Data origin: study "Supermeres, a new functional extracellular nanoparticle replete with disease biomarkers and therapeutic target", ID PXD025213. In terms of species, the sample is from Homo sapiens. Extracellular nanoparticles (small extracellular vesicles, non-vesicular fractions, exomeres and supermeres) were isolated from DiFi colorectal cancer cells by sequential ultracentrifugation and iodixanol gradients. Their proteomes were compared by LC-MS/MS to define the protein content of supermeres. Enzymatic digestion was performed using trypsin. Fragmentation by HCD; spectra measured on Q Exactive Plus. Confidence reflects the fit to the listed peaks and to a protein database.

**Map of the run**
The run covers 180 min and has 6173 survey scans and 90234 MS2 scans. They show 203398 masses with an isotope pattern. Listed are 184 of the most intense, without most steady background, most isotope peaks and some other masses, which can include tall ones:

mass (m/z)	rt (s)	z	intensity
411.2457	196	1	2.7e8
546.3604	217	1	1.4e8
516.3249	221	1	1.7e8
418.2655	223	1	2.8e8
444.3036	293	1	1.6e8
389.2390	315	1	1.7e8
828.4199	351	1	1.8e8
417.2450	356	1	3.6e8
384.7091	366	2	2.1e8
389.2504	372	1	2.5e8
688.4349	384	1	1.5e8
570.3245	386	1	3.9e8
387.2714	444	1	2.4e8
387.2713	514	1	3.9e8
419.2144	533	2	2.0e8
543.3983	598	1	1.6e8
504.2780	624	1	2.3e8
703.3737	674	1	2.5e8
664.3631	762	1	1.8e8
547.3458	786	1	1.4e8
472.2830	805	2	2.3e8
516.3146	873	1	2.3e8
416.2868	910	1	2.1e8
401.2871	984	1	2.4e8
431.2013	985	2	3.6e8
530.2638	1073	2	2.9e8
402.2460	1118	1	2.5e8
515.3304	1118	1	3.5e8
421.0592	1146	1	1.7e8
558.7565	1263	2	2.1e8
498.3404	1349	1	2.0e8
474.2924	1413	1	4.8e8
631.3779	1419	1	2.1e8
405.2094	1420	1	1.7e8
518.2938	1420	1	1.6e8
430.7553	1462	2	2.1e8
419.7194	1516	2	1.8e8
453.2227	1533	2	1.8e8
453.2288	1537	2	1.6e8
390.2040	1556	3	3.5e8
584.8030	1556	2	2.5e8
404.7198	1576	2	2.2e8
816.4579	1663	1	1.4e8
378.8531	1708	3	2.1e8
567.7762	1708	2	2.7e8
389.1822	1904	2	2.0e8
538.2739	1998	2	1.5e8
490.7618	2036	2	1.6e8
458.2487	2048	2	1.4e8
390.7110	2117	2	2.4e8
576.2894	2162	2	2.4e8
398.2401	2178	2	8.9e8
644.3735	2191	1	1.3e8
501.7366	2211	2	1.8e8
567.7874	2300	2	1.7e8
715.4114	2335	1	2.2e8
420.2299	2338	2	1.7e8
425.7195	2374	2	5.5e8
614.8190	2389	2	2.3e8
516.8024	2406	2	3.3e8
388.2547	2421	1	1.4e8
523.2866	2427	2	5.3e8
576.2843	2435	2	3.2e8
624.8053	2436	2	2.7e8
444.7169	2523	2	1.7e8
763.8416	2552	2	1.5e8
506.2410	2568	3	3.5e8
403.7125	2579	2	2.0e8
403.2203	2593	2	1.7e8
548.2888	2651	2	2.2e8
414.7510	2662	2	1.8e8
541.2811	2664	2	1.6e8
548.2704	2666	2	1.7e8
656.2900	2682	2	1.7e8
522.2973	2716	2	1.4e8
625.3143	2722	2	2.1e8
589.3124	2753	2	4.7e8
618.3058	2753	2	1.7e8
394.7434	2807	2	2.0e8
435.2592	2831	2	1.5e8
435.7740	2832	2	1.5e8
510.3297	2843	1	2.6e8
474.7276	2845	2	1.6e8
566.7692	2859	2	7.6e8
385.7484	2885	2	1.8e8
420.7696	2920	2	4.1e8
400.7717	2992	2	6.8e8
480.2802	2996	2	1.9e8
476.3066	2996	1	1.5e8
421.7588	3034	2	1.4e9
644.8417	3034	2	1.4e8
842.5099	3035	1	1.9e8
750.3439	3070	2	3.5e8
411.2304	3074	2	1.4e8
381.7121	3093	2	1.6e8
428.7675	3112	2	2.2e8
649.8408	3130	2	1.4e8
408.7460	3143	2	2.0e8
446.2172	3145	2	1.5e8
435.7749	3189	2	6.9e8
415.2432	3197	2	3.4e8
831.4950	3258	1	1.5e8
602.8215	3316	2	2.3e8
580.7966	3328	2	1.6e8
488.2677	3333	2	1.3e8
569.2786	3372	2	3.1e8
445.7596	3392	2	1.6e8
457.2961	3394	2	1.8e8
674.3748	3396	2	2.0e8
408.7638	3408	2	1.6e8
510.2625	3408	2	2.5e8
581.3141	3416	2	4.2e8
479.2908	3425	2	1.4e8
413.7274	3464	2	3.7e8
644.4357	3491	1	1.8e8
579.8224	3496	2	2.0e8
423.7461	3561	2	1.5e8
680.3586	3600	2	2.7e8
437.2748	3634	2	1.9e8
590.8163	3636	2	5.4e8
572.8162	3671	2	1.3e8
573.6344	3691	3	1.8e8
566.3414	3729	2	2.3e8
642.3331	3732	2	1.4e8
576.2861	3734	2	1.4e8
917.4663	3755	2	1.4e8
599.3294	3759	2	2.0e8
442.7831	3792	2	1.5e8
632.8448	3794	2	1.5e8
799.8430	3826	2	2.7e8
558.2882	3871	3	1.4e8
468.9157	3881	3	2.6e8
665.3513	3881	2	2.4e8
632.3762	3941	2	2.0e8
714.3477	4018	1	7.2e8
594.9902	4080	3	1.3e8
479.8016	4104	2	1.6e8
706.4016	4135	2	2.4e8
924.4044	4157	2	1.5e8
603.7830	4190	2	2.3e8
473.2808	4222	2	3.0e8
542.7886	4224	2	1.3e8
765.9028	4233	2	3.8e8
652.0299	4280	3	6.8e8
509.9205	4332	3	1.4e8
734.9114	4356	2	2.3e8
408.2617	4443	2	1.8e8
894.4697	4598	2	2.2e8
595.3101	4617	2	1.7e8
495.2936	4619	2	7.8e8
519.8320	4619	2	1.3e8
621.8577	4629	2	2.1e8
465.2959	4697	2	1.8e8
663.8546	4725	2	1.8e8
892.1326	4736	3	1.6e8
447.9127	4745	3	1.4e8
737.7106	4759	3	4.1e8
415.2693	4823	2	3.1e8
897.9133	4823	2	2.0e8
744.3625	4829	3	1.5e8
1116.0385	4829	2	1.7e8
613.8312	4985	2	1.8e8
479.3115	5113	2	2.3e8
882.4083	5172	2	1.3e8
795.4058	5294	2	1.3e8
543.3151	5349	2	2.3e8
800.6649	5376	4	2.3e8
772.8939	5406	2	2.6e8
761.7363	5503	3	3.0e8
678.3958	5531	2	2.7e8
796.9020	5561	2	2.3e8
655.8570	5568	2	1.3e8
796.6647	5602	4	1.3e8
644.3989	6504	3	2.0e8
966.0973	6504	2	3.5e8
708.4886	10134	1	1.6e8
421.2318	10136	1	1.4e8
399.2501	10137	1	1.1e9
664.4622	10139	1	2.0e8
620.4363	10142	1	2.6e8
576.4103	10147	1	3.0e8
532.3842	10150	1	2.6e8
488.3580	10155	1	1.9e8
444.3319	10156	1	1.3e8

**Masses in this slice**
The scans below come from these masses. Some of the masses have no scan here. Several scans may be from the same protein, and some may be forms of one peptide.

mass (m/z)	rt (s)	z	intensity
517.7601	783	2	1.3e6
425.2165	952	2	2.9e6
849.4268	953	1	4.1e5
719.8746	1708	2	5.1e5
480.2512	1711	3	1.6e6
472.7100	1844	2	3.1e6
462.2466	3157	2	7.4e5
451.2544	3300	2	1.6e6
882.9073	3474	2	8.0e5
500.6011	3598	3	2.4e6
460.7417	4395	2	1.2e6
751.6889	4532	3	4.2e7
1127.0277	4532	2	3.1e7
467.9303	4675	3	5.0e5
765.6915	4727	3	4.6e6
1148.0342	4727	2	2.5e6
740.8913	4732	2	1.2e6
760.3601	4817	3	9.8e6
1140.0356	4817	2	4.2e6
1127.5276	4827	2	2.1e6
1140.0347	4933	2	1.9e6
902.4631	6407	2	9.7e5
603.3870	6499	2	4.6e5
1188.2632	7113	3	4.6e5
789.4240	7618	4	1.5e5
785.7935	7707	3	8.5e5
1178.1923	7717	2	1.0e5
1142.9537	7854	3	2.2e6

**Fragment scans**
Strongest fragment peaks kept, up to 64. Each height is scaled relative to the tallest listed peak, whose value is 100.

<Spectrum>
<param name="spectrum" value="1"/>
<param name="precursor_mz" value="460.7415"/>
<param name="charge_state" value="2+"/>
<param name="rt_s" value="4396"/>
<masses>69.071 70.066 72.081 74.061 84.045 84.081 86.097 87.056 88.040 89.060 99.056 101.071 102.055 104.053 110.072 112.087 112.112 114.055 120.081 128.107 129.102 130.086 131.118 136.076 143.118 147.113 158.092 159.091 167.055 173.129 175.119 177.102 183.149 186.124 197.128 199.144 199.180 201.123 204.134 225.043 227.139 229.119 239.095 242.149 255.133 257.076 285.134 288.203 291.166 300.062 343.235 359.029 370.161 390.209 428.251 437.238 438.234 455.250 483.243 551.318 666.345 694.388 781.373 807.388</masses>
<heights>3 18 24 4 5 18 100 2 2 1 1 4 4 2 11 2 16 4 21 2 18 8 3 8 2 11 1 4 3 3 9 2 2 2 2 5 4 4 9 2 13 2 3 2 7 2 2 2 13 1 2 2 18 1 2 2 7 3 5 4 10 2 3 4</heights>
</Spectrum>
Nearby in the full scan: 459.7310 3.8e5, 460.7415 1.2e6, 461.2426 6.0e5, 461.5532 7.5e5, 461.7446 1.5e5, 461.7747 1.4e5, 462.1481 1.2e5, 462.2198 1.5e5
ID: (+26)-IDDLFSGK
ID confidence: 0.85
Fragment matches:
mz,ion
147.113,y1
204.134,y2
291.166,y3
438.234,y4
551.318,y5
666.345,y6
781.373,y7
255.133,b2
370.161,b3
483.243,b4
129.102,y1-18
130.086,y1-17
186.124,y2-18
112.112,a1
227.139,a2
455.250,a4
201.123,DL-28 internal
229.119,DL internal
84.081,imm. K-17
86.097,imm. L/I
88.040,imm. D
120.081,imm. F

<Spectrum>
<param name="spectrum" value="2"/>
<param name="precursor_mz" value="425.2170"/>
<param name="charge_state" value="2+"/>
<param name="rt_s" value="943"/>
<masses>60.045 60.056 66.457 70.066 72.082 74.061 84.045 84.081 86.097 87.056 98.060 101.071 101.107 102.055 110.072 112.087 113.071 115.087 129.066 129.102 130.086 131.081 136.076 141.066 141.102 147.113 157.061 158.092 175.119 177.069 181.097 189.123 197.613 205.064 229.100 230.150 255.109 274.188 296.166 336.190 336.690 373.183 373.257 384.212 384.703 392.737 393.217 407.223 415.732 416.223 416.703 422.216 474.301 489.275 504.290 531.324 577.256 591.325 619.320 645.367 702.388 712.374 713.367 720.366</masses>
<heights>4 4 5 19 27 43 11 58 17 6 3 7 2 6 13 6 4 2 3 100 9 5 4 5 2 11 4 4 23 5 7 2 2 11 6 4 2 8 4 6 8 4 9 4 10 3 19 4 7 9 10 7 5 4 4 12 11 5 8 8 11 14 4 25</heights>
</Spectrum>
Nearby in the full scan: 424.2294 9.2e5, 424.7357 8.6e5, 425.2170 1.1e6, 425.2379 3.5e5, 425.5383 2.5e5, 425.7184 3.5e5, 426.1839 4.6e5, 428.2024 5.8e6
ID: M(ox)GNGTVVR
ID confidence: 0.99
Fragment matches:
mz,ion
175.119,y1
274.188,y2
373.257,y3
474.301,y4
531.324,y5
645.367,y6
702.388,y7
205.064,b2
158.092,y1-17
141.066,b2-64
255.109,b3-64
177.069,a2
393.217,p-64^2
416.703,p-17^2
72.082,imm. V
74.061,imm. T
87.056,imm. N
112.087,imm. R-17

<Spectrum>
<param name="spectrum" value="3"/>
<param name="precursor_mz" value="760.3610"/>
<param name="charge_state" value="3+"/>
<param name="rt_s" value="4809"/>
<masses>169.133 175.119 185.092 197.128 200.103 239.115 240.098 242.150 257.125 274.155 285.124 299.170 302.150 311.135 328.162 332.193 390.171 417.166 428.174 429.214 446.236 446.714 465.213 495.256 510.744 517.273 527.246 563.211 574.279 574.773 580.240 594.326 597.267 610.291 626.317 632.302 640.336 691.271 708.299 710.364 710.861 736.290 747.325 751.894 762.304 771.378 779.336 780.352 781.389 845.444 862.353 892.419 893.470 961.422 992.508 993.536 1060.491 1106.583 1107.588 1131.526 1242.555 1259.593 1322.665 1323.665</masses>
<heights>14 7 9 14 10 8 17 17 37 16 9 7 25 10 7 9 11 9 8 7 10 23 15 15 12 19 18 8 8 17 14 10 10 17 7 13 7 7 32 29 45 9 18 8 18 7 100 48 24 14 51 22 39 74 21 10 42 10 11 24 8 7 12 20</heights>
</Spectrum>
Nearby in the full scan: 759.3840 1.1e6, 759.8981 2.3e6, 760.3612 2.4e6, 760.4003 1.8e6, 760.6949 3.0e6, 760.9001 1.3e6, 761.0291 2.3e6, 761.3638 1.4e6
ID: (+26)-QFYDQALQQAVVDDDANNAK
ID confidence: 0.85
Fragment matches:
mz,ion
332.193,y3
446.236,y4
517.273,y5
632.302,y6
747.325,y7
862.353,y8
961.422,y9
1060.491,y10
1131.526,y11
1259.593,y12
302.150,b2
465.213,b3
580.240,b4
708.299,b5
779.336,b6
892.419,b7
429.214,y4-17
1242.555,y12-17
285.124,b2-17
563.211,b4-17
691.271,b5-17
762.304,b6-17
274.155,a2
200.103,QA internal
242.150,LQ internal
257.125,QQ internal
299.170,QAV internal
328.162,QQA internal

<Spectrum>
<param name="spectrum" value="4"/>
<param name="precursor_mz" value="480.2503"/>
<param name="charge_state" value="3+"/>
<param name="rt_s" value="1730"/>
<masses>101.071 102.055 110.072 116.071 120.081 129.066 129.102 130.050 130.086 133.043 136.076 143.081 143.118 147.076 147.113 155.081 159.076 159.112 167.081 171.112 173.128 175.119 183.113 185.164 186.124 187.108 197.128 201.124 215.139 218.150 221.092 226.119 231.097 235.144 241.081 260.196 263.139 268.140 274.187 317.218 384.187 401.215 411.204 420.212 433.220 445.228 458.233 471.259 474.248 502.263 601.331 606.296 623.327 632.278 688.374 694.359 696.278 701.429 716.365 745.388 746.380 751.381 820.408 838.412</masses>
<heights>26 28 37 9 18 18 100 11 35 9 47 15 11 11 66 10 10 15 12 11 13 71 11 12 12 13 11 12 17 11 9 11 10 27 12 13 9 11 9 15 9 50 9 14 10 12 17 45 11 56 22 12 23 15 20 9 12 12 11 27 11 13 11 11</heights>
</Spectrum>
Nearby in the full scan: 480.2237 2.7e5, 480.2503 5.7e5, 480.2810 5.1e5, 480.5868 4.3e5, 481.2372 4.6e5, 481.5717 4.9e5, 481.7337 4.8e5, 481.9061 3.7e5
ID: QRPPSGAGSVTPER
ID confidence: 0.99
Fragment matches:
mz,ion
175.119,y1
401.215,y3
502.263,y4
601.331,y5
688.374,y6
745.388,y7
623.327,b6
694.359,b7
751.381,b8
838.412,b9
384.187,y3-17
268.140,b2-17
606.296,b6-17
820.408,b9-18
411.204,b9-17^2
101.071,a1
474.248,p-18^3
102.055,imm. E

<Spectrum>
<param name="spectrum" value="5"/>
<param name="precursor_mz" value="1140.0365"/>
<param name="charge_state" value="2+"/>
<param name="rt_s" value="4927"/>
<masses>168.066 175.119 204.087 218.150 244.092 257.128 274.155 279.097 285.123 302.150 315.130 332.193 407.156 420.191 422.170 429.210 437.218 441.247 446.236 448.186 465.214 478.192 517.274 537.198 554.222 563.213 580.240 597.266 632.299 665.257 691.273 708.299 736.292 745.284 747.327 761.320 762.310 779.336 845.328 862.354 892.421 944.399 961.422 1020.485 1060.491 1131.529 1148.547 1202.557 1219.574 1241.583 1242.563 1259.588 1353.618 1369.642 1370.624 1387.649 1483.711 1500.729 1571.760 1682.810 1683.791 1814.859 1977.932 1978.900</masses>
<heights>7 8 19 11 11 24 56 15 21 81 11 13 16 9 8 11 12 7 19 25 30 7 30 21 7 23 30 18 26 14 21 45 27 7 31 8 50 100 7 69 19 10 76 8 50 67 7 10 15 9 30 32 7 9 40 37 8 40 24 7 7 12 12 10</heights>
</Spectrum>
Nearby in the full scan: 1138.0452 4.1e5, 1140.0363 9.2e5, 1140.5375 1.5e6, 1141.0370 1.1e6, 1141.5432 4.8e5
The same neutral mass as scan 3, at another charge, but 2 min later. Shared peaks include that scan's y5, y6, y7, y8, y9, y10, y11 and y12.
ID: (+26)-QFYDQALQQAVVDDDANNAK
ID confidence: 0.65
Fragment matches:
mz,ion
218.150,y2
332.193,y3
446.236,y4
517.274,y5
632.299,y6
747.327,y7
862.354,y8
961.422,y9
1060.491,y10
1131.529,y11
1259.588,y12
1387.649,y13
1500.729,y14
1571.760,y15
1814.859,y17
1977.932,y18
302.150,b2
465.214,b3
580.240,b4
708.299,b5
779.336,b6
892.421,b7
1020.485,b8
1148.547,b9
1219.574,b10
429.210,y4-17
845.328,y8-17
944.399,y9-17
1241.583,y12-18
1242.563,y12-17
1369.642,y13-18
1370.624,y13-17
1483.711,y14-17
1682.810,y16-17
285.123,b2-17
448.186,b3-17
563.213,b4-17
691.273,b5-17
761.320,b6-18
762.310,b6-17
1202.557,b10-17
274.155,a2
437.218,a3
244.092,DQ internal
279.097,YD internal
315.130,DQA internal
407.156,YDQ internal
441.247,QALQ internal
478.192,YDQA internal
554.222,FYDQ internal

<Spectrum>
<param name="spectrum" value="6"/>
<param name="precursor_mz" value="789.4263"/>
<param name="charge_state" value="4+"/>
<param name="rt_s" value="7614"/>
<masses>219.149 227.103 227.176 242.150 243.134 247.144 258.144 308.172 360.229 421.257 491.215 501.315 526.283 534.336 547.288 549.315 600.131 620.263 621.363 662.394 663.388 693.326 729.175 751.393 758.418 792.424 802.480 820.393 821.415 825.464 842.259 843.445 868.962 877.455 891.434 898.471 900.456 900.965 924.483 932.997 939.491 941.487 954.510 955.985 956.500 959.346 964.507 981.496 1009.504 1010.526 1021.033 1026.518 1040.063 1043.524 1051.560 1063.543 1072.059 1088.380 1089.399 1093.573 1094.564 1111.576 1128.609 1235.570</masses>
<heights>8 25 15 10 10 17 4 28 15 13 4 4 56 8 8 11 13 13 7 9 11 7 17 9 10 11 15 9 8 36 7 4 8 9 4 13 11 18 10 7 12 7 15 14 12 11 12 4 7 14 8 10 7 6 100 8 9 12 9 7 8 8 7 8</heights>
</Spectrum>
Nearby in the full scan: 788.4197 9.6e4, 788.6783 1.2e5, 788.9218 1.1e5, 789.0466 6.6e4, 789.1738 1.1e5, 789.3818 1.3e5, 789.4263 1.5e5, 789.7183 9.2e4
ID: LGHILEEFATLQDEAEKVDAALHTM(ox)LLK isolated at M+3
ID confidence: 0.90
Fragment matches:
mz,ion
621.363,y5
758.418,y6
1128.609,y10
900.456,y16^2
964.507,y17^2
1021.033,y18^2
308.172,b3
421.257,b4
534.336,b5
663.388,b6
792.424,b7
939.491,b8
1010.526,b9
1111.576,b10
955.985,y17-17^2
1093.573,b10-18
547.288,b10-18^2
900.965,y16^2 13C

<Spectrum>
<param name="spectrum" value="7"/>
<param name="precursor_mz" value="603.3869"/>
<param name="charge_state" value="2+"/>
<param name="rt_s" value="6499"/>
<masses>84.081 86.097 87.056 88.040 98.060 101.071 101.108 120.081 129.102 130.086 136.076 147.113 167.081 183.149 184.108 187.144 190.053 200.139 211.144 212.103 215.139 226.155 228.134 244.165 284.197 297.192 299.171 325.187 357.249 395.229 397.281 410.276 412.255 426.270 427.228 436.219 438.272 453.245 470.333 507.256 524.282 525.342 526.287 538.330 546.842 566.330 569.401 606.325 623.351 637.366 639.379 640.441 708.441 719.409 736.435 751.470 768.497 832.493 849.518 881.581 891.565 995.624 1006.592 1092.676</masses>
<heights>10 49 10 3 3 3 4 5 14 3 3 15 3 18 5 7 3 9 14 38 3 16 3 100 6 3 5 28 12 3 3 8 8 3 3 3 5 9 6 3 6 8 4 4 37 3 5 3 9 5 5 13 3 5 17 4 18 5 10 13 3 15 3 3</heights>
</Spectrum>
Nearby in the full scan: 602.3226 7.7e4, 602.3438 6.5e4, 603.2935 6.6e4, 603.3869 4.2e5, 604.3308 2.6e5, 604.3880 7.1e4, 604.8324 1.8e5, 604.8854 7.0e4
ID: LNIPAILRAPK
ID confidence: 0.45
Also possible: LNPIAILRAPK, 0.40
The order of two neighbouring residues is in doubt.
Fragment matches under the best match:
mz,ion
147.113,y1
244.165,y2
768.497,y7
1092.676,y10
546.842,y10^2
228.134,b2
438.272,b4
891.565,b8
129.102,y1-18
130.086,y1-17
226.155,y2-18
297.192,y3-18
751.470,y7-17
538.330,y10-17^2
200.139,a2
410.276,a4
325.187,NIP internal
84.081,imm. K-17
86.097,imm. L/I
87.056,imm. N
101.108,imm. K

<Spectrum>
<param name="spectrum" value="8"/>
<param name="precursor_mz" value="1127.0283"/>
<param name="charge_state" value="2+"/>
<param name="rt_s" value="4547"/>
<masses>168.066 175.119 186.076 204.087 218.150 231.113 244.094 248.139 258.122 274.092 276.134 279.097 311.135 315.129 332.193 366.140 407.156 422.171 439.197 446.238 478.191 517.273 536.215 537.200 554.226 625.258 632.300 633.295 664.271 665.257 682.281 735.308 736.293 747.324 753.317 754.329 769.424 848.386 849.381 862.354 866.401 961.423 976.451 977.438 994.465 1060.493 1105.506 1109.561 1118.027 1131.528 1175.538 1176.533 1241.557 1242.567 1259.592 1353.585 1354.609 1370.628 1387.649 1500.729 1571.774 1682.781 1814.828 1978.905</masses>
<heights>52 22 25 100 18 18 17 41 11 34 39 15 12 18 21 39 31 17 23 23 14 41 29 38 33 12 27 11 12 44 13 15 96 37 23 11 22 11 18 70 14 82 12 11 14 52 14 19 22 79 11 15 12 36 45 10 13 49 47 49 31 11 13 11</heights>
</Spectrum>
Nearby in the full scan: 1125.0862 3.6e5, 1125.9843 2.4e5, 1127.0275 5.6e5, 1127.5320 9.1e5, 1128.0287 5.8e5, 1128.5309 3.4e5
Relative to scan 3, this peptide measures about 26.02 Da lighter. Recurring here: scan 3's y5, y6, y7, y8, y9, y10, y11 and y12. Moved by the same mass: scan 3's b2 to 276.134, b3 to 439.197, b4 to 554.226, b5 to 682.281, b6 to 753.317.
ID: QFYDQALQQAVVDDDANNAK
ID confidence: 0.99
Fragment matches:
mz,ion
218.150,y2
332.193,y3
446.238,y4
517.273,y5
632.300,y6
747.324,y7
862.354,y8
961.423,y9
1060.493,y10
1131.528,y11
1259.592,y12
1387.649,y13
1500.729,y14
1571.774,y15
276.134,b2
439.197,b3
554.226,b4
682.281,b5
753.317,b6
866.401,b7
994.465,b8
1242.567,y12-17
1370.628,y13-17
1682.781,y16-17
258.122,b2-18
422.171,b3-17
536.215,b4-18
537.200,b4-17
664.271,b5-18
665.257,b5-17
735.308,b6-18
736.293,b6-17
848.386,b7-18
849.381,b7-17
976.451,b8-18
977.438,b8-17
1105.506,b9-17
1175.538,b10-18
1176.533,b10-17
248.139,a2
1118.027,p-18^2
244.094,DQ internal
279.097,YD internal
315.129,DQA internal
407.156,YDQ internal
478.191,YDQA internal

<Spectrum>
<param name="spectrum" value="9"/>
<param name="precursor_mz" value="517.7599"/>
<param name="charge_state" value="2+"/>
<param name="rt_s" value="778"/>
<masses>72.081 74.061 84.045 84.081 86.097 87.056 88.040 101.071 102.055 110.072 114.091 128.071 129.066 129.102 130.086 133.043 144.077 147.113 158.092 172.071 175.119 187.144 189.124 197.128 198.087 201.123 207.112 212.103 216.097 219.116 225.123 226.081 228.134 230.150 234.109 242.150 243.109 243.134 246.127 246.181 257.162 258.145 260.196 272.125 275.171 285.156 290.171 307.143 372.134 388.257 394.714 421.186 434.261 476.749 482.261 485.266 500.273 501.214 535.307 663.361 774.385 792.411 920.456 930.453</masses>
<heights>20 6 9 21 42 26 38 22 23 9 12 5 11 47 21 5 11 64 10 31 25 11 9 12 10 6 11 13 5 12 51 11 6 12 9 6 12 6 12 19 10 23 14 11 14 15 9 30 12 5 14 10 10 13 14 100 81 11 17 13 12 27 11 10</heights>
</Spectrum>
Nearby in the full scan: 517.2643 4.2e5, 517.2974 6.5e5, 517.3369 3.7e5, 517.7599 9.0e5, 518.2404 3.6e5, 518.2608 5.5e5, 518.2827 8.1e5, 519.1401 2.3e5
ID: NGAEQTSTVK
ID confidence: 0.99
Fragment matches:
mz,ion
147.113,y1
246.181,y2
434.261,y4
535.307,y5
663.361,y6
792.411,y7
920.456,y9
172.071,b2
243.109,b3
129.102,y1-18
130.086,y1-17
226.081,b3-17
87.056,a1
144.077,a2
72.081,imm. V
74.061,imm. T
84.045,imm. E-18
84.081,imm. K-17
101.071,imm. Q
102.055,imm. E

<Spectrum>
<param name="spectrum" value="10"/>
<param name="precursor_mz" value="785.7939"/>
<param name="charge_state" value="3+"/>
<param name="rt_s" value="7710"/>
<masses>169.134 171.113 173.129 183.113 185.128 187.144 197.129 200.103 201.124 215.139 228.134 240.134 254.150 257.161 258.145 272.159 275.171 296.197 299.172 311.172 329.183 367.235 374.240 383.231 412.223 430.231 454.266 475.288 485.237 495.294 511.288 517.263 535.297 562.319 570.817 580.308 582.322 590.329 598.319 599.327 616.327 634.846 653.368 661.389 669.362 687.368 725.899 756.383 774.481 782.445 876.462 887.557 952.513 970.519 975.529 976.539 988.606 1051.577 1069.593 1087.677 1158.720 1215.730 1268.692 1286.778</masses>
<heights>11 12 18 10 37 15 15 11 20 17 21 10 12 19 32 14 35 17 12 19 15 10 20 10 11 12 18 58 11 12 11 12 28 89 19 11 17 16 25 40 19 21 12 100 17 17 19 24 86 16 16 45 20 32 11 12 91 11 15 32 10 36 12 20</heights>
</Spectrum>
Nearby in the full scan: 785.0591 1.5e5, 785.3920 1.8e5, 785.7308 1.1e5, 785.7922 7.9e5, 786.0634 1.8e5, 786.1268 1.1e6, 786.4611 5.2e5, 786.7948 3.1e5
ID: ALSGTSVASPVVAGAVTLLVSTVQK
ID confidence: 0.99
Fragment matches:
mz,ion
275.171,y2
374.240,y3
475.288,y4
562.319,y5
661.389,y6
774.481,y7
887.557,y8
988.606,y9
1087.677,y10
1158.720,y11
1215.730,y12
1286.778,y13
185.128,b2
272.159,b3
329.183,b4
430.231,b5
517.263,b6
616.327,b7
687.368,b8
970.519,b11
1069.593,b12
1268.692,b15
257.161,y2-18
258.145,y2-17
254.150,b3-18
311.172,b4-18
412.223,b5-18
598.319,b7-18
669.362,b8-18
756.383,b9-18
952.513,b11-18
1051.577,b12-18
169.134,PV-28 internal
171.113,VA internal
173.129,LS-28 internal
183.113,LS-18 internal
187.144,TL-28 internal
197.129,PV internal
200.103,AGA internal
201.124,LS internal
215.139,TL internal
228.134,VQ internal
296.197,PVV internal
299.172,VAGA internal
367.235,PVVA internal
383.231,SPVV internal
495.294,PVVAGA internal

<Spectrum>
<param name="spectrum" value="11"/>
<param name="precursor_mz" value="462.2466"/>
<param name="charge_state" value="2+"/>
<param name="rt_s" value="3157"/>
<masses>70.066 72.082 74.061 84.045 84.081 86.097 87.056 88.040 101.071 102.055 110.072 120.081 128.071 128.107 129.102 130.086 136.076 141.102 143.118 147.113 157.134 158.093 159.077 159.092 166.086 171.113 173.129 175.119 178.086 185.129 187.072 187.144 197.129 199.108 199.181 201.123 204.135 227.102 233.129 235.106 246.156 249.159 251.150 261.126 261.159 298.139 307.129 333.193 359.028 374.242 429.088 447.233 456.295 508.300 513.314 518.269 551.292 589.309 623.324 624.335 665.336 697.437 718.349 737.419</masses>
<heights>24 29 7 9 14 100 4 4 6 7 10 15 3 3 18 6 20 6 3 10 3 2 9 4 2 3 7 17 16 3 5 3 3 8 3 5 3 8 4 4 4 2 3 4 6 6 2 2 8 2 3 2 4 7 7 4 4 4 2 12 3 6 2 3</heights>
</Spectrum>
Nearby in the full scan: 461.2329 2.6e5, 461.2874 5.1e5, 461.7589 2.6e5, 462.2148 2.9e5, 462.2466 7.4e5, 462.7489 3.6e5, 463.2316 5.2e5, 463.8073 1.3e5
ID: DAIYSLGGK
ID confidence: 0.99
Fragment matches:
mz,ion
147.113,y1
204.135,y2
261.159,y3
374.242,y4
624.335,y6
737.419,y7
187.072,b2
129.102,y1-18
130.086,y1-17
88.040,a1
159.077,a2
84.081,imm. K-17
86.097,imm. L/I
136.076,imm. Y

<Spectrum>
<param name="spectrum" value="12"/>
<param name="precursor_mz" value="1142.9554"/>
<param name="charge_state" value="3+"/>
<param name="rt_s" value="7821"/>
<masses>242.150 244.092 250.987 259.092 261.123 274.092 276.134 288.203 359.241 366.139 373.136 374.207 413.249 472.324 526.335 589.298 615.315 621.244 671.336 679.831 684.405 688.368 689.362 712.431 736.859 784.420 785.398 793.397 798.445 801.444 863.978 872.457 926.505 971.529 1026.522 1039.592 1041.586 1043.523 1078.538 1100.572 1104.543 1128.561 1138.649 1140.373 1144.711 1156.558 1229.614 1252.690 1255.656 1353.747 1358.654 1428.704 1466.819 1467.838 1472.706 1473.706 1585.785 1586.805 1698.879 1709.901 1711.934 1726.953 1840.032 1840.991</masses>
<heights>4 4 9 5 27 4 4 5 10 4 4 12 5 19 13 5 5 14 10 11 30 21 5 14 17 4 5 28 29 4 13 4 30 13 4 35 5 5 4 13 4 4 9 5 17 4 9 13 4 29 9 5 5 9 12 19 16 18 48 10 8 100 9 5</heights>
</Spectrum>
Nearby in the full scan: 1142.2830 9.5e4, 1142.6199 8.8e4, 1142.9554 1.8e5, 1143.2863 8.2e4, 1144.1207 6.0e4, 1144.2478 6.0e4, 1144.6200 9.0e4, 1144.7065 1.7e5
ID: YIPHPFLVVSVTLTSVSTENGITLKMPQQAR
ID confidence: 0.60
Fragment matches:
mz,ion
971.529,y8
1586.805,y14
1252.690,b11
1353.747,b12
1466.819,b13
1840.991,b17
785.398,y14-17^2

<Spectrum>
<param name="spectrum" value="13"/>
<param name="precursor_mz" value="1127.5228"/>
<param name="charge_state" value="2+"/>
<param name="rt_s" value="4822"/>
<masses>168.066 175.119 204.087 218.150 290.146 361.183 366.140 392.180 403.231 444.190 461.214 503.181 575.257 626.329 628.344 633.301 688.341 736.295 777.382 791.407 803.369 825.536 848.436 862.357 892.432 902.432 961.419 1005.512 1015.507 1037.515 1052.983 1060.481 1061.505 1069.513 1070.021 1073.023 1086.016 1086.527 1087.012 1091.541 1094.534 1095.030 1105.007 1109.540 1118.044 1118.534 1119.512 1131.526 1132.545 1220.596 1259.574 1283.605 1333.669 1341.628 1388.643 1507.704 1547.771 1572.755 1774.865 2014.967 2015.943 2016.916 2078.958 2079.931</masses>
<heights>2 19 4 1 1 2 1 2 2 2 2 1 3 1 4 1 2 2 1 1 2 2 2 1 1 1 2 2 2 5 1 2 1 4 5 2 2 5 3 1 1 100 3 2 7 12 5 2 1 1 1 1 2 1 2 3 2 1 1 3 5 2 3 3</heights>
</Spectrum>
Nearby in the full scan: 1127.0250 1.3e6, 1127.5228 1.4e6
Against scan 8, the neutral mass is about 0.99 Da heavier. The peaks in common include that scan's y2, y8, y9, y10, y11 and y12. Moved by the same mass: that scan's y13 to 1388.643, y15 to 1572.755.
ID: QFYDQALQ(deam)QAVVDDDANNAK
ID confidence: 0.75
Also possible: QFYDQALQQ(deam)AVVDDDANNAK, 0.10
These differ only in where the modification sits.
Fragment matches under the best match:
mz,ion
218.150,y2
862.357,y8
961.419,y9
1060.481,y10
1131.526,y11
1259.574,y12
1388.643,y13
1572.755,y15
1507.704,b13
736.295,b6-17

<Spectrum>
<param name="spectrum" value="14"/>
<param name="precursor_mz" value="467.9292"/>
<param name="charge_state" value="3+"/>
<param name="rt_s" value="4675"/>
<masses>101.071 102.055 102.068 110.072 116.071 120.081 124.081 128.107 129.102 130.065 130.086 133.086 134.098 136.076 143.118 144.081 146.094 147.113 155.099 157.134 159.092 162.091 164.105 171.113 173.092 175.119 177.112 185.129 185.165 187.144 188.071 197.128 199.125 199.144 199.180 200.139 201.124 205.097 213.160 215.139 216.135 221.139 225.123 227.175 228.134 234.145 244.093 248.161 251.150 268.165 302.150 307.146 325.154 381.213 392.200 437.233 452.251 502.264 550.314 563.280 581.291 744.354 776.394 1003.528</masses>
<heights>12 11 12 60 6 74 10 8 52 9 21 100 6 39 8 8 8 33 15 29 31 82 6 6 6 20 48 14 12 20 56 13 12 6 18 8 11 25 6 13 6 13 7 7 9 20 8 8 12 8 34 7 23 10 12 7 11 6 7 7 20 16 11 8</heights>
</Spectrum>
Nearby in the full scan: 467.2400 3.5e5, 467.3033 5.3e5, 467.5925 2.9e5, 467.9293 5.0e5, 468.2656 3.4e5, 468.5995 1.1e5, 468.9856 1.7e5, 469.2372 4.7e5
ID: LATLNIHDYLTK
ID confidence: 0.90
Fragment matches:
mz,ion
147.113,y1
248.161,y2
776.394,y6
1003.528,y8
502.264,y8^2
185.129,b2
129.102,y1-18
130.086,y1-17
116.071,y2-17^2
268.165,b3-18
157.134,a2
110.072,imm. H
136.076,imm. Y

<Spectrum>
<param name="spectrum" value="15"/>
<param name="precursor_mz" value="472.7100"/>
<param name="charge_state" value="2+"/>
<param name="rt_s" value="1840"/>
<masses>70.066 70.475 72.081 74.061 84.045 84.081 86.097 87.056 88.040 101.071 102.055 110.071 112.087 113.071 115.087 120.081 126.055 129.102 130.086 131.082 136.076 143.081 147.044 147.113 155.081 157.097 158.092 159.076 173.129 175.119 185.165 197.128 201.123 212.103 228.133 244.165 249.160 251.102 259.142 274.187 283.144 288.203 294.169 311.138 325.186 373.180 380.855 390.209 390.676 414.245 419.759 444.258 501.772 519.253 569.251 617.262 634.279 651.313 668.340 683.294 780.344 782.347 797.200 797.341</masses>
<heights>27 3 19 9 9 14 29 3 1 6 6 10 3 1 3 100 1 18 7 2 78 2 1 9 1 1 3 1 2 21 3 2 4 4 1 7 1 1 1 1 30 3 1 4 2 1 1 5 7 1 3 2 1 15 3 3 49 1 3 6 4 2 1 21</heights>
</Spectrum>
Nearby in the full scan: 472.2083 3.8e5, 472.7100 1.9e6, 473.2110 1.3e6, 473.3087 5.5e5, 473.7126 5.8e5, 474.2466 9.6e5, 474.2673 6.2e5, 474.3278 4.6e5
ID: FYDENTR
ID confidence: 0.99
Fragment matches:
mz,ion
175.119,y1
390.209,y3
519.253,y4
634.279,y5
797.341,y6
311.138,b2
158.092,y1-17
259.142,y2-17
373.180,y3-17
283.144,a2
74.061,imm. T
84.045,imm. E-18
87.056,imm. N
88.040,imm. D
102.055,imm. E
112.087,imm. R-17
120.081,imm. F
136.076,imm. Y

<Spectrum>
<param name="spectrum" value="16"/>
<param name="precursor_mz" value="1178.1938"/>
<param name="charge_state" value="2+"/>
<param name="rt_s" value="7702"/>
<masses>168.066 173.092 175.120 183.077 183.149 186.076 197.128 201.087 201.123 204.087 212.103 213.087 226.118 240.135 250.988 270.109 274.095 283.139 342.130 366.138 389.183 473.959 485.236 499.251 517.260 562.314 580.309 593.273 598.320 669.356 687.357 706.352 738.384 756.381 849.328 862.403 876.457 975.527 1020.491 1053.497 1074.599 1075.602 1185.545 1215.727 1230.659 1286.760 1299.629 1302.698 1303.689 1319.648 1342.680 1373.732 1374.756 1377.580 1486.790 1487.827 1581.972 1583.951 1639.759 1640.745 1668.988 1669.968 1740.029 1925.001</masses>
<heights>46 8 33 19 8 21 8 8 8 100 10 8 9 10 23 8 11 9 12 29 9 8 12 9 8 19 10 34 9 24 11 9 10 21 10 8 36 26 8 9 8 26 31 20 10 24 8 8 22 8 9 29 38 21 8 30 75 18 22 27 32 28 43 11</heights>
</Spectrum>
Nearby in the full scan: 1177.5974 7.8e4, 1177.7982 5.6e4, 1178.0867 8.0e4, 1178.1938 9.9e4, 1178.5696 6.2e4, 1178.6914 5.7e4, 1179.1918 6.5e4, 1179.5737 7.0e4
The same neutral mass as scan 10, at another charge and at about the same time. The peaks in common include scan 10's b6, b8, y5, y12 and y13.
ID: ALSGTSVASPVVAGAVTLLVSTVQK
ID confidence: 0.90
Fragment matches:
mz,ion
562.314,y5
1215.727,y12
1286.760,y13
1581.972,y16
1668.988,y17
1740.029,y18
517.260,b6
687.357,b8
499.251,b6-18
598.320,b7-18
669.356,b8-18
756.381,b9-18

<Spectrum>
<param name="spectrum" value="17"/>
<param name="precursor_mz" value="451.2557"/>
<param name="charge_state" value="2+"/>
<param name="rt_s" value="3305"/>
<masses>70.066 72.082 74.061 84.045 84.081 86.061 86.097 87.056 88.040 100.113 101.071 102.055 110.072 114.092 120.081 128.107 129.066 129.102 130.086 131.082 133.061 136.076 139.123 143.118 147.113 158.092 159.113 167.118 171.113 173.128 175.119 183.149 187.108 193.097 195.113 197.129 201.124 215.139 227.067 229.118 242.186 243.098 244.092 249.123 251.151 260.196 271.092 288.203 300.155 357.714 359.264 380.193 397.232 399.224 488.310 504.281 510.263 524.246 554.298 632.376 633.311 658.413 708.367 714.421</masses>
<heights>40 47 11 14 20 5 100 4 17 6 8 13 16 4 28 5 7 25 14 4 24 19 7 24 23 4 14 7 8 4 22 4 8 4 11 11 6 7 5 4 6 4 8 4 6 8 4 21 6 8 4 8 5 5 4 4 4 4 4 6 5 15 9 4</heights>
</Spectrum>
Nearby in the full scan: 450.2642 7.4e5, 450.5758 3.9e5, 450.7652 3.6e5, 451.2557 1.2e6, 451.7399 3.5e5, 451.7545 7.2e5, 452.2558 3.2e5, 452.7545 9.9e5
ID: DQGLEVLK
ID confidence: 0.99
Fragment matches:
mz,ion
147.113,y1
260.196,y2
359.264,y3
488.310,y4
658.413,y6
244.092,b2
129.102,y1-18
130.086,y1-17
242.186,y2-18
227.067,b2-17
88.040,a1
300.155,GLE internal
399.224,GLEV internal
72.082,imm. V
84.045,imm. E-18
84.081,imm. K-17
86.097,imm. L/I
101.071,imm. Q
102.055,imm. E

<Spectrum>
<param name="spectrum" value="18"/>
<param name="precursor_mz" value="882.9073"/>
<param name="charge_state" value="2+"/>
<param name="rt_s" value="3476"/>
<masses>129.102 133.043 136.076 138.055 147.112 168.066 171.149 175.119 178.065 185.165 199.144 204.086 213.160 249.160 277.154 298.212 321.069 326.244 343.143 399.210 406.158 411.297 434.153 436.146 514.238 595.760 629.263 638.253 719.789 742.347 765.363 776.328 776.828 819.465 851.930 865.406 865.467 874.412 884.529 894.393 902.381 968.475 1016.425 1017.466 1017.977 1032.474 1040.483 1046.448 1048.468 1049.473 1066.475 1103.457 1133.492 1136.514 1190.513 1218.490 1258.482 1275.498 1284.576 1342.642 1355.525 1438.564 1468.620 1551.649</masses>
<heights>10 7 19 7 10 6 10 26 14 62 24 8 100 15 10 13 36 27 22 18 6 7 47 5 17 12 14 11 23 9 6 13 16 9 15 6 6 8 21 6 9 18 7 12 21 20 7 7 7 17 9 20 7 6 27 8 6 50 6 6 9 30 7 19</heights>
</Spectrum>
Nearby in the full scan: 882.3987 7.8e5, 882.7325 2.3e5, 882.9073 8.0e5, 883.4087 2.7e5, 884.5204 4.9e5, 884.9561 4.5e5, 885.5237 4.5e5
ID: IVLYGDSNC(cam)LDDSHR isolated at M+1
ID confidence: 0.99
Fragment matches:
mz,ion
175.119,y1
399.210,y3
514.238,y4
629.263,y5
742.347,y6
902.381,y7
1016.425,y8
1103.457,y9
1218.490,y10
1275.498,y11
638.253,y11^2
1438.564,y12
719.789,y12^2
1551.649,y13
776.328,y13^2
213.160,b2
326.244,b3
1258.482,y11-17
185.165,a2
249.160,LY-28 internal
277.154,LY internal
133.043,imm. C(cam)
136.076,imm. Y
776.828,y13^2 13C

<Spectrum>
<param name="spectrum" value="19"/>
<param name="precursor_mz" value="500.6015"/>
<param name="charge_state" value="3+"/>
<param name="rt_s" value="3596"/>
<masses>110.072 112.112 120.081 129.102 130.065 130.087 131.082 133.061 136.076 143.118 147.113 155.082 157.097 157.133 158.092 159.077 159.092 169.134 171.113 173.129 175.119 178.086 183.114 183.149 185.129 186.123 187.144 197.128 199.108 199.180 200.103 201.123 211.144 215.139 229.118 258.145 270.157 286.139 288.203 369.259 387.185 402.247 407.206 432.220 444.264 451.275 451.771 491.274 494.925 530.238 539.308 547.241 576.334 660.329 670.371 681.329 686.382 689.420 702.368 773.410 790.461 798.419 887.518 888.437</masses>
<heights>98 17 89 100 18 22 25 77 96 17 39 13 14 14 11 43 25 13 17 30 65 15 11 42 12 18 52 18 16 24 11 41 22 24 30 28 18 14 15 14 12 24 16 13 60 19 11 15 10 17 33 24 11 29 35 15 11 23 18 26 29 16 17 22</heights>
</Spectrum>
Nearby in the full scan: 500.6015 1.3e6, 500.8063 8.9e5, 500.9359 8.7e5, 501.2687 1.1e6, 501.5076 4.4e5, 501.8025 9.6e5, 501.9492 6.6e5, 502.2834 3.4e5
ID: RVLWDQYHNLR
ID confidence: 0.99
Fragment matches:
mz,ion
175.119,y1
288.203,y2
402.247,y3
539.308,y4
270.157,y4^2
702.368,y5
369.259,b3
670.371,b5
158.092,y1-17
407.206,y6-17^2
120.081,b2-17^2
494.925,p-17^3
110.072,imm. H
136.076,imm. Y
159.092,imm. W

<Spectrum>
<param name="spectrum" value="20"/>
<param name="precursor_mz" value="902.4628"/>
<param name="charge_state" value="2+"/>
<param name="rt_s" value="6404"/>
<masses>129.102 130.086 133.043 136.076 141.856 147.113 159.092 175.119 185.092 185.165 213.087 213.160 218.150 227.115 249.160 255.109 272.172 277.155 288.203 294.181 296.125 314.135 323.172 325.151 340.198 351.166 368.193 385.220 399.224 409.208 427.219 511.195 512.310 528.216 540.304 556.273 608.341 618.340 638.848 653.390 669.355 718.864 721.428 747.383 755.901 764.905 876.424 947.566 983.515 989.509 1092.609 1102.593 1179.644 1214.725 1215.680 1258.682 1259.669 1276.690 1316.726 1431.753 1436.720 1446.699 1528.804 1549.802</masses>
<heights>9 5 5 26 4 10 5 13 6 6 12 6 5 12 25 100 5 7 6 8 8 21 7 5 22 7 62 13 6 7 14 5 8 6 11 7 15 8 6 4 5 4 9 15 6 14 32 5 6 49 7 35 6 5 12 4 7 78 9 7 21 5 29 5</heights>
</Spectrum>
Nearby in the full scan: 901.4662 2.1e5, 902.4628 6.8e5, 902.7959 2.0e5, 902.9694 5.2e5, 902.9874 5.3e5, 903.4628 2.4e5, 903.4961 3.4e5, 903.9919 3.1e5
ID: (+26)-NNLC(cam)PSGSNIISNLFK
ID confidence: 0.75
Fragment matches:
mz,ion
147.113,y1
294.181,y2
608.341,y5
721.428,y6
1092.609,y10
1179.644,y11
1276.690,y12
638.848,y12^2
1436.720,y13
718.864,y13^2
1549.802,y14
255.109,b2
368.193,b3
129.102,y1-18
130.086,y1-17
277.155,y2-17
1258.682,y12-18
1259.669,y12-17
351.166,b3-17
511.195,b4-17
227.115,a2
340.198,a3
185.092,PS internal
556.273,PSGSNI internal
133.043,imm. C(cam)

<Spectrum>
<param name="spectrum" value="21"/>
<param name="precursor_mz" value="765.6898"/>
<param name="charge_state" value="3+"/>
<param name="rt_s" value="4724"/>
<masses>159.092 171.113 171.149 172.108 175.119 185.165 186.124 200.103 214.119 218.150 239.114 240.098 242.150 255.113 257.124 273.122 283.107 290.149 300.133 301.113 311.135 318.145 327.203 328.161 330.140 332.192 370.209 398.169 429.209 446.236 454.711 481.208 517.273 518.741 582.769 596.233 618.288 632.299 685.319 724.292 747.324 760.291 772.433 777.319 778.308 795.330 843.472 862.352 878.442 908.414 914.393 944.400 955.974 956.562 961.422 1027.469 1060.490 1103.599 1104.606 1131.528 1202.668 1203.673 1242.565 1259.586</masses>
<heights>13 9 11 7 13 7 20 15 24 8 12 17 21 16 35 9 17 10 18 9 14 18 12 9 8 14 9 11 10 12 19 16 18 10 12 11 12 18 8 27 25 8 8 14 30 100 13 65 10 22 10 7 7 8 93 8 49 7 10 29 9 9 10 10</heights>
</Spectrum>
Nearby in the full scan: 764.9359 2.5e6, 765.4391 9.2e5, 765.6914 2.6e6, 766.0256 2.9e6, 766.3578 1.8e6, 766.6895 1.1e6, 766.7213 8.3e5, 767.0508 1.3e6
Relative to scan 8, the neutral mass is about 42.01 Da heavier. The peaks in common include that scan's y5, y6, y7, y8, y9, y10, y11 and y12. Shifted by that mass: that scan's b2 to 318.145, b3 to 481.208, b4 to 596.233, b5 to 724.292, b6 to 795.330.
ID: (ac)-QFYDQALQQAVVDDDANNAK
ID confidence: 0.90
Fragment matches:
mz,ion
218.150,y2
332.192,y3
446.236,y4
517.273,y5
632.299,y6
747.324,y7
862.352,y8
961.422,y9
1060.490,y10
1131.528,y11
1259.586,y12
318.145,b2
481.208,b3
596.233,b4
724.292,b5
795.330,b6
908.414,b7
429.209,y4-17
944.400,y9-17
1242.565,y12-17
685.319,y13-18^2
300.133,b2-18
777.319,b6-18
778.308,b6-17
290.149,a2
171.113,AV internal
172.108,QA-28 internal
200.103,QA internal
242.150,LQ internal
257.124,QQ internal
301.113,DAN internal
328.161,QQA internal
370.209,LQQ internal

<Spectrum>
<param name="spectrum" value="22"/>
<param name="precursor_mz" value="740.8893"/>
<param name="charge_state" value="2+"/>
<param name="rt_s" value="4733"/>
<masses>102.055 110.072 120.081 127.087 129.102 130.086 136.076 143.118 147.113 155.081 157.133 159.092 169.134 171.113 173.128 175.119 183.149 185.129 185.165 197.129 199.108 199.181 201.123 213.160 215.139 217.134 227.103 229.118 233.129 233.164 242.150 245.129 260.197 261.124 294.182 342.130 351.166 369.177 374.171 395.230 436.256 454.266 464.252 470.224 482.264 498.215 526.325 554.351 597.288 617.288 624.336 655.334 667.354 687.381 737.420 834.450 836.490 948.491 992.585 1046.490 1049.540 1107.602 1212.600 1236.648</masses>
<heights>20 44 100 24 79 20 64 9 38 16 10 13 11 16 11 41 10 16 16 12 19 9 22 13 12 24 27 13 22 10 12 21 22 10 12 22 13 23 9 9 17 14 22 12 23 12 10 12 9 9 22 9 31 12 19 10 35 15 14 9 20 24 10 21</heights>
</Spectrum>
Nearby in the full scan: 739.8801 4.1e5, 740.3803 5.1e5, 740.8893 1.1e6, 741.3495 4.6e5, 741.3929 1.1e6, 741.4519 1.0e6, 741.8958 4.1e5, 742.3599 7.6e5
ID: FPEDGVVITQTFK
ID confidence: 0.99
Fragment matches:
mz,ion
147.113,y1
294.182,y2
395.230,y3
624.336,y5
737.420,y6
836.490,y7
992.585,y9
1107.602,y10
1236.648,y11
667.354,y12^2
245.129,b2
374.171,b3
129.102,y1-18
130.086,y1-17
217.134,a2
342.130,PED internal
597.288,PEDGVV internal
102.055,imm. E
120.081,imm. F

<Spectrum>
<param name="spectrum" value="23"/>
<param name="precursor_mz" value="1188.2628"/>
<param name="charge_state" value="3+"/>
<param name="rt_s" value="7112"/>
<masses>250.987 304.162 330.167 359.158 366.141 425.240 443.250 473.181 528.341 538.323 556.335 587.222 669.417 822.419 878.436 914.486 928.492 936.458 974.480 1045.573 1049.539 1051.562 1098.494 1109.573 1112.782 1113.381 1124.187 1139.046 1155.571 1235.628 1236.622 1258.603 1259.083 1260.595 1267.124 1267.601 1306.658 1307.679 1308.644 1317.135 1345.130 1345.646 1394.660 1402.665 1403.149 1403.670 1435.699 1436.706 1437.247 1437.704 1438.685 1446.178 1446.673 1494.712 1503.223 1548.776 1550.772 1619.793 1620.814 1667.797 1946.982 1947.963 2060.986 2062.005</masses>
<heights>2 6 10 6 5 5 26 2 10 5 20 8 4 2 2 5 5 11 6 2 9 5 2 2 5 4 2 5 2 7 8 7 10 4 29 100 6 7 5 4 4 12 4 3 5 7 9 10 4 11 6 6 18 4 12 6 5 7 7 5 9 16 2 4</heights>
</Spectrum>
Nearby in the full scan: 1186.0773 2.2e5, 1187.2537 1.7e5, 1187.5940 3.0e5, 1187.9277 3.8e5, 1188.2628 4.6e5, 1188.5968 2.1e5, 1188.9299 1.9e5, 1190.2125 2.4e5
ID: LLTDIISDGVPC(cam)SQN(deam)PTEAIEAWINFNKEER isolated at M+2
ID confidence: 0.75
Also possible: LLTDIISDGVPC(cam)SQ(deam)NPTEAIEAWINFNKEER isolated at M+2, 0.15
Fragment matches under the best match:
mz,ion
304.162,y2
822.419,y6
936.458,y7
1049.539,y8
1235.628,y9
1306.658,y10
1435.699,y11
1548.776,y12
1619.793,y13
1946.982,y16
2062.005,y17
1139.046,y19^2
1267.601,y21^2
1317.135,y22^2
1345.646,y23^2
1403.149,y24^2
1446.673,y25^2
1503.223,y26^2
1667.797,y29^2
443.250,b4
556.335,b5
669.417,b6
928.492,b9
1258.603,y21-18^2
1259.083,y21-17^2
1494.712,y26-17^2
425.240,b4-18
538.323,b5-18
528.341,a5
330.167,LTD internal
359.158,SDGV internal
473.181,PC(cam)SQ internal
1236.622,y9 13C
1436.706,y11 13C
1437.704,y11 13C2

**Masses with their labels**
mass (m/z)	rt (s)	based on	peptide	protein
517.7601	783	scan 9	NGAEQTSTVK	MBTPS1
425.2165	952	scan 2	M(ox)GNGTVVR	LGALS4
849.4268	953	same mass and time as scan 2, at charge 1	M(ox)GNGTVVR	LGALS4
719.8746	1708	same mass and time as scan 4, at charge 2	QRPPSGAGSVTPER	MBTPS1
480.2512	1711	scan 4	QRPPSGAGSVTPER	MBTPS1
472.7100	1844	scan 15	FYDENTR	MBTPS1
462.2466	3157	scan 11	DAIYSLGGK	KBTBD4
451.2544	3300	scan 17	DQGLEVLK	MBTPS1
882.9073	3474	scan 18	IVLYGDSNC(cam)LDDSHR isolated at M+1	MBTPS1
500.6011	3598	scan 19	RVLWDQYHNLR	MBTPS1
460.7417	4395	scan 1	(+26)-IDDLFSGK	CD81
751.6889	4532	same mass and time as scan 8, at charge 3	QFYDQALQQAVVDDDANNAK	CD81
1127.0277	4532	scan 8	QFYDQALQQAVVDDDANNAK	CD81
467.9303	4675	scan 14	LATLNIHDYLTK	ANAPC1
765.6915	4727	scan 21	(ac)-QFYDQALQQAVVDDDANNAK	CD81
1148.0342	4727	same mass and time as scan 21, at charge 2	(ac)-QFYDQALQQAVVDDDANNAK	CD81
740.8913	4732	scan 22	FPEDGVVITQTFK	MBTPS1
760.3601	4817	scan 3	(+26)-QFYDQALQQAVVDDDANNAK	CD81
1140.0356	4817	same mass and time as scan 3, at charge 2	(+26)-QFYDQALQQAVVDDDANNAK	CD81
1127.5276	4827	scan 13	QFYDQALQ(deam)QAVVDDDANNAK (site uncertain)	CD81
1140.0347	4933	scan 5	(+26)-QFYDQALQQAVVDDDANNAK (uncertain)	CD81, if the peptide is right
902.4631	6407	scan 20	(+26)-NNLC(cam)PSGSNIISNLFK (uncertain)	CD81, if the peptide is right
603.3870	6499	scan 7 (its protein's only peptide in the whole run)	LNIPAILRAPK (only a guess)	PHF14, if the peptide is right (rests on one peptide)
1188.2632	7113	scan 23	LLTDIISDGVPC(cam)SQN(deam)PTEAIEAWINFNKEER isolated at M+2 (uncertain)	KBTBD4
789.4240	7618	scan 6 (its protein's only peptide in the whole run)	LGHILEEFATLQDEAEKVDAALHTM(ox)LLK isolated at M+3	NAA35 (rests on one peptide)
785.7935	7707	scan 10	ALSGTSVASPVVAGAVTLLVSTVQK	MBTPS1
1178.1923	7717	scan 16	ALSGTSVASPVVAGAVTLLVSTVQK	MBTPS1
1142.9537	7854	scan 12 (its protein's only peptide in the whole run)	YIPHPFLVVSVTLTSVSTENGITLKMPQQAR (uncertain)	RIC1, if the peptide is right (rests on one peptide)

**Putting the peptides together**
- Scans 1, 3, 8, 13 and 21: 2 peptides of CD81 antigen (CD81, P60033). These scans cover residues 125-144 and 194-201 of its 236 residues. Scans 5 and 20 may belong here too.
- Scans 4, 9, 10, 15, 16, 17, 18, 19 and 22: 8 peptides of Membrane-bound transcription factor site-1 protease (MBTPS1, Q14703). These scans cover residues 409-433, 597-606, 622-632, 737-743, 796-816, 841-855 and 886-899 of its 1052 residues.
- Scans 11 and 23: 2 peptides of Kelch repeat and BTB domain-containing protein 4 (KBTBD4, Q9NVX7). These scans cover residues 206-236 and 346-354 of its 534 residues.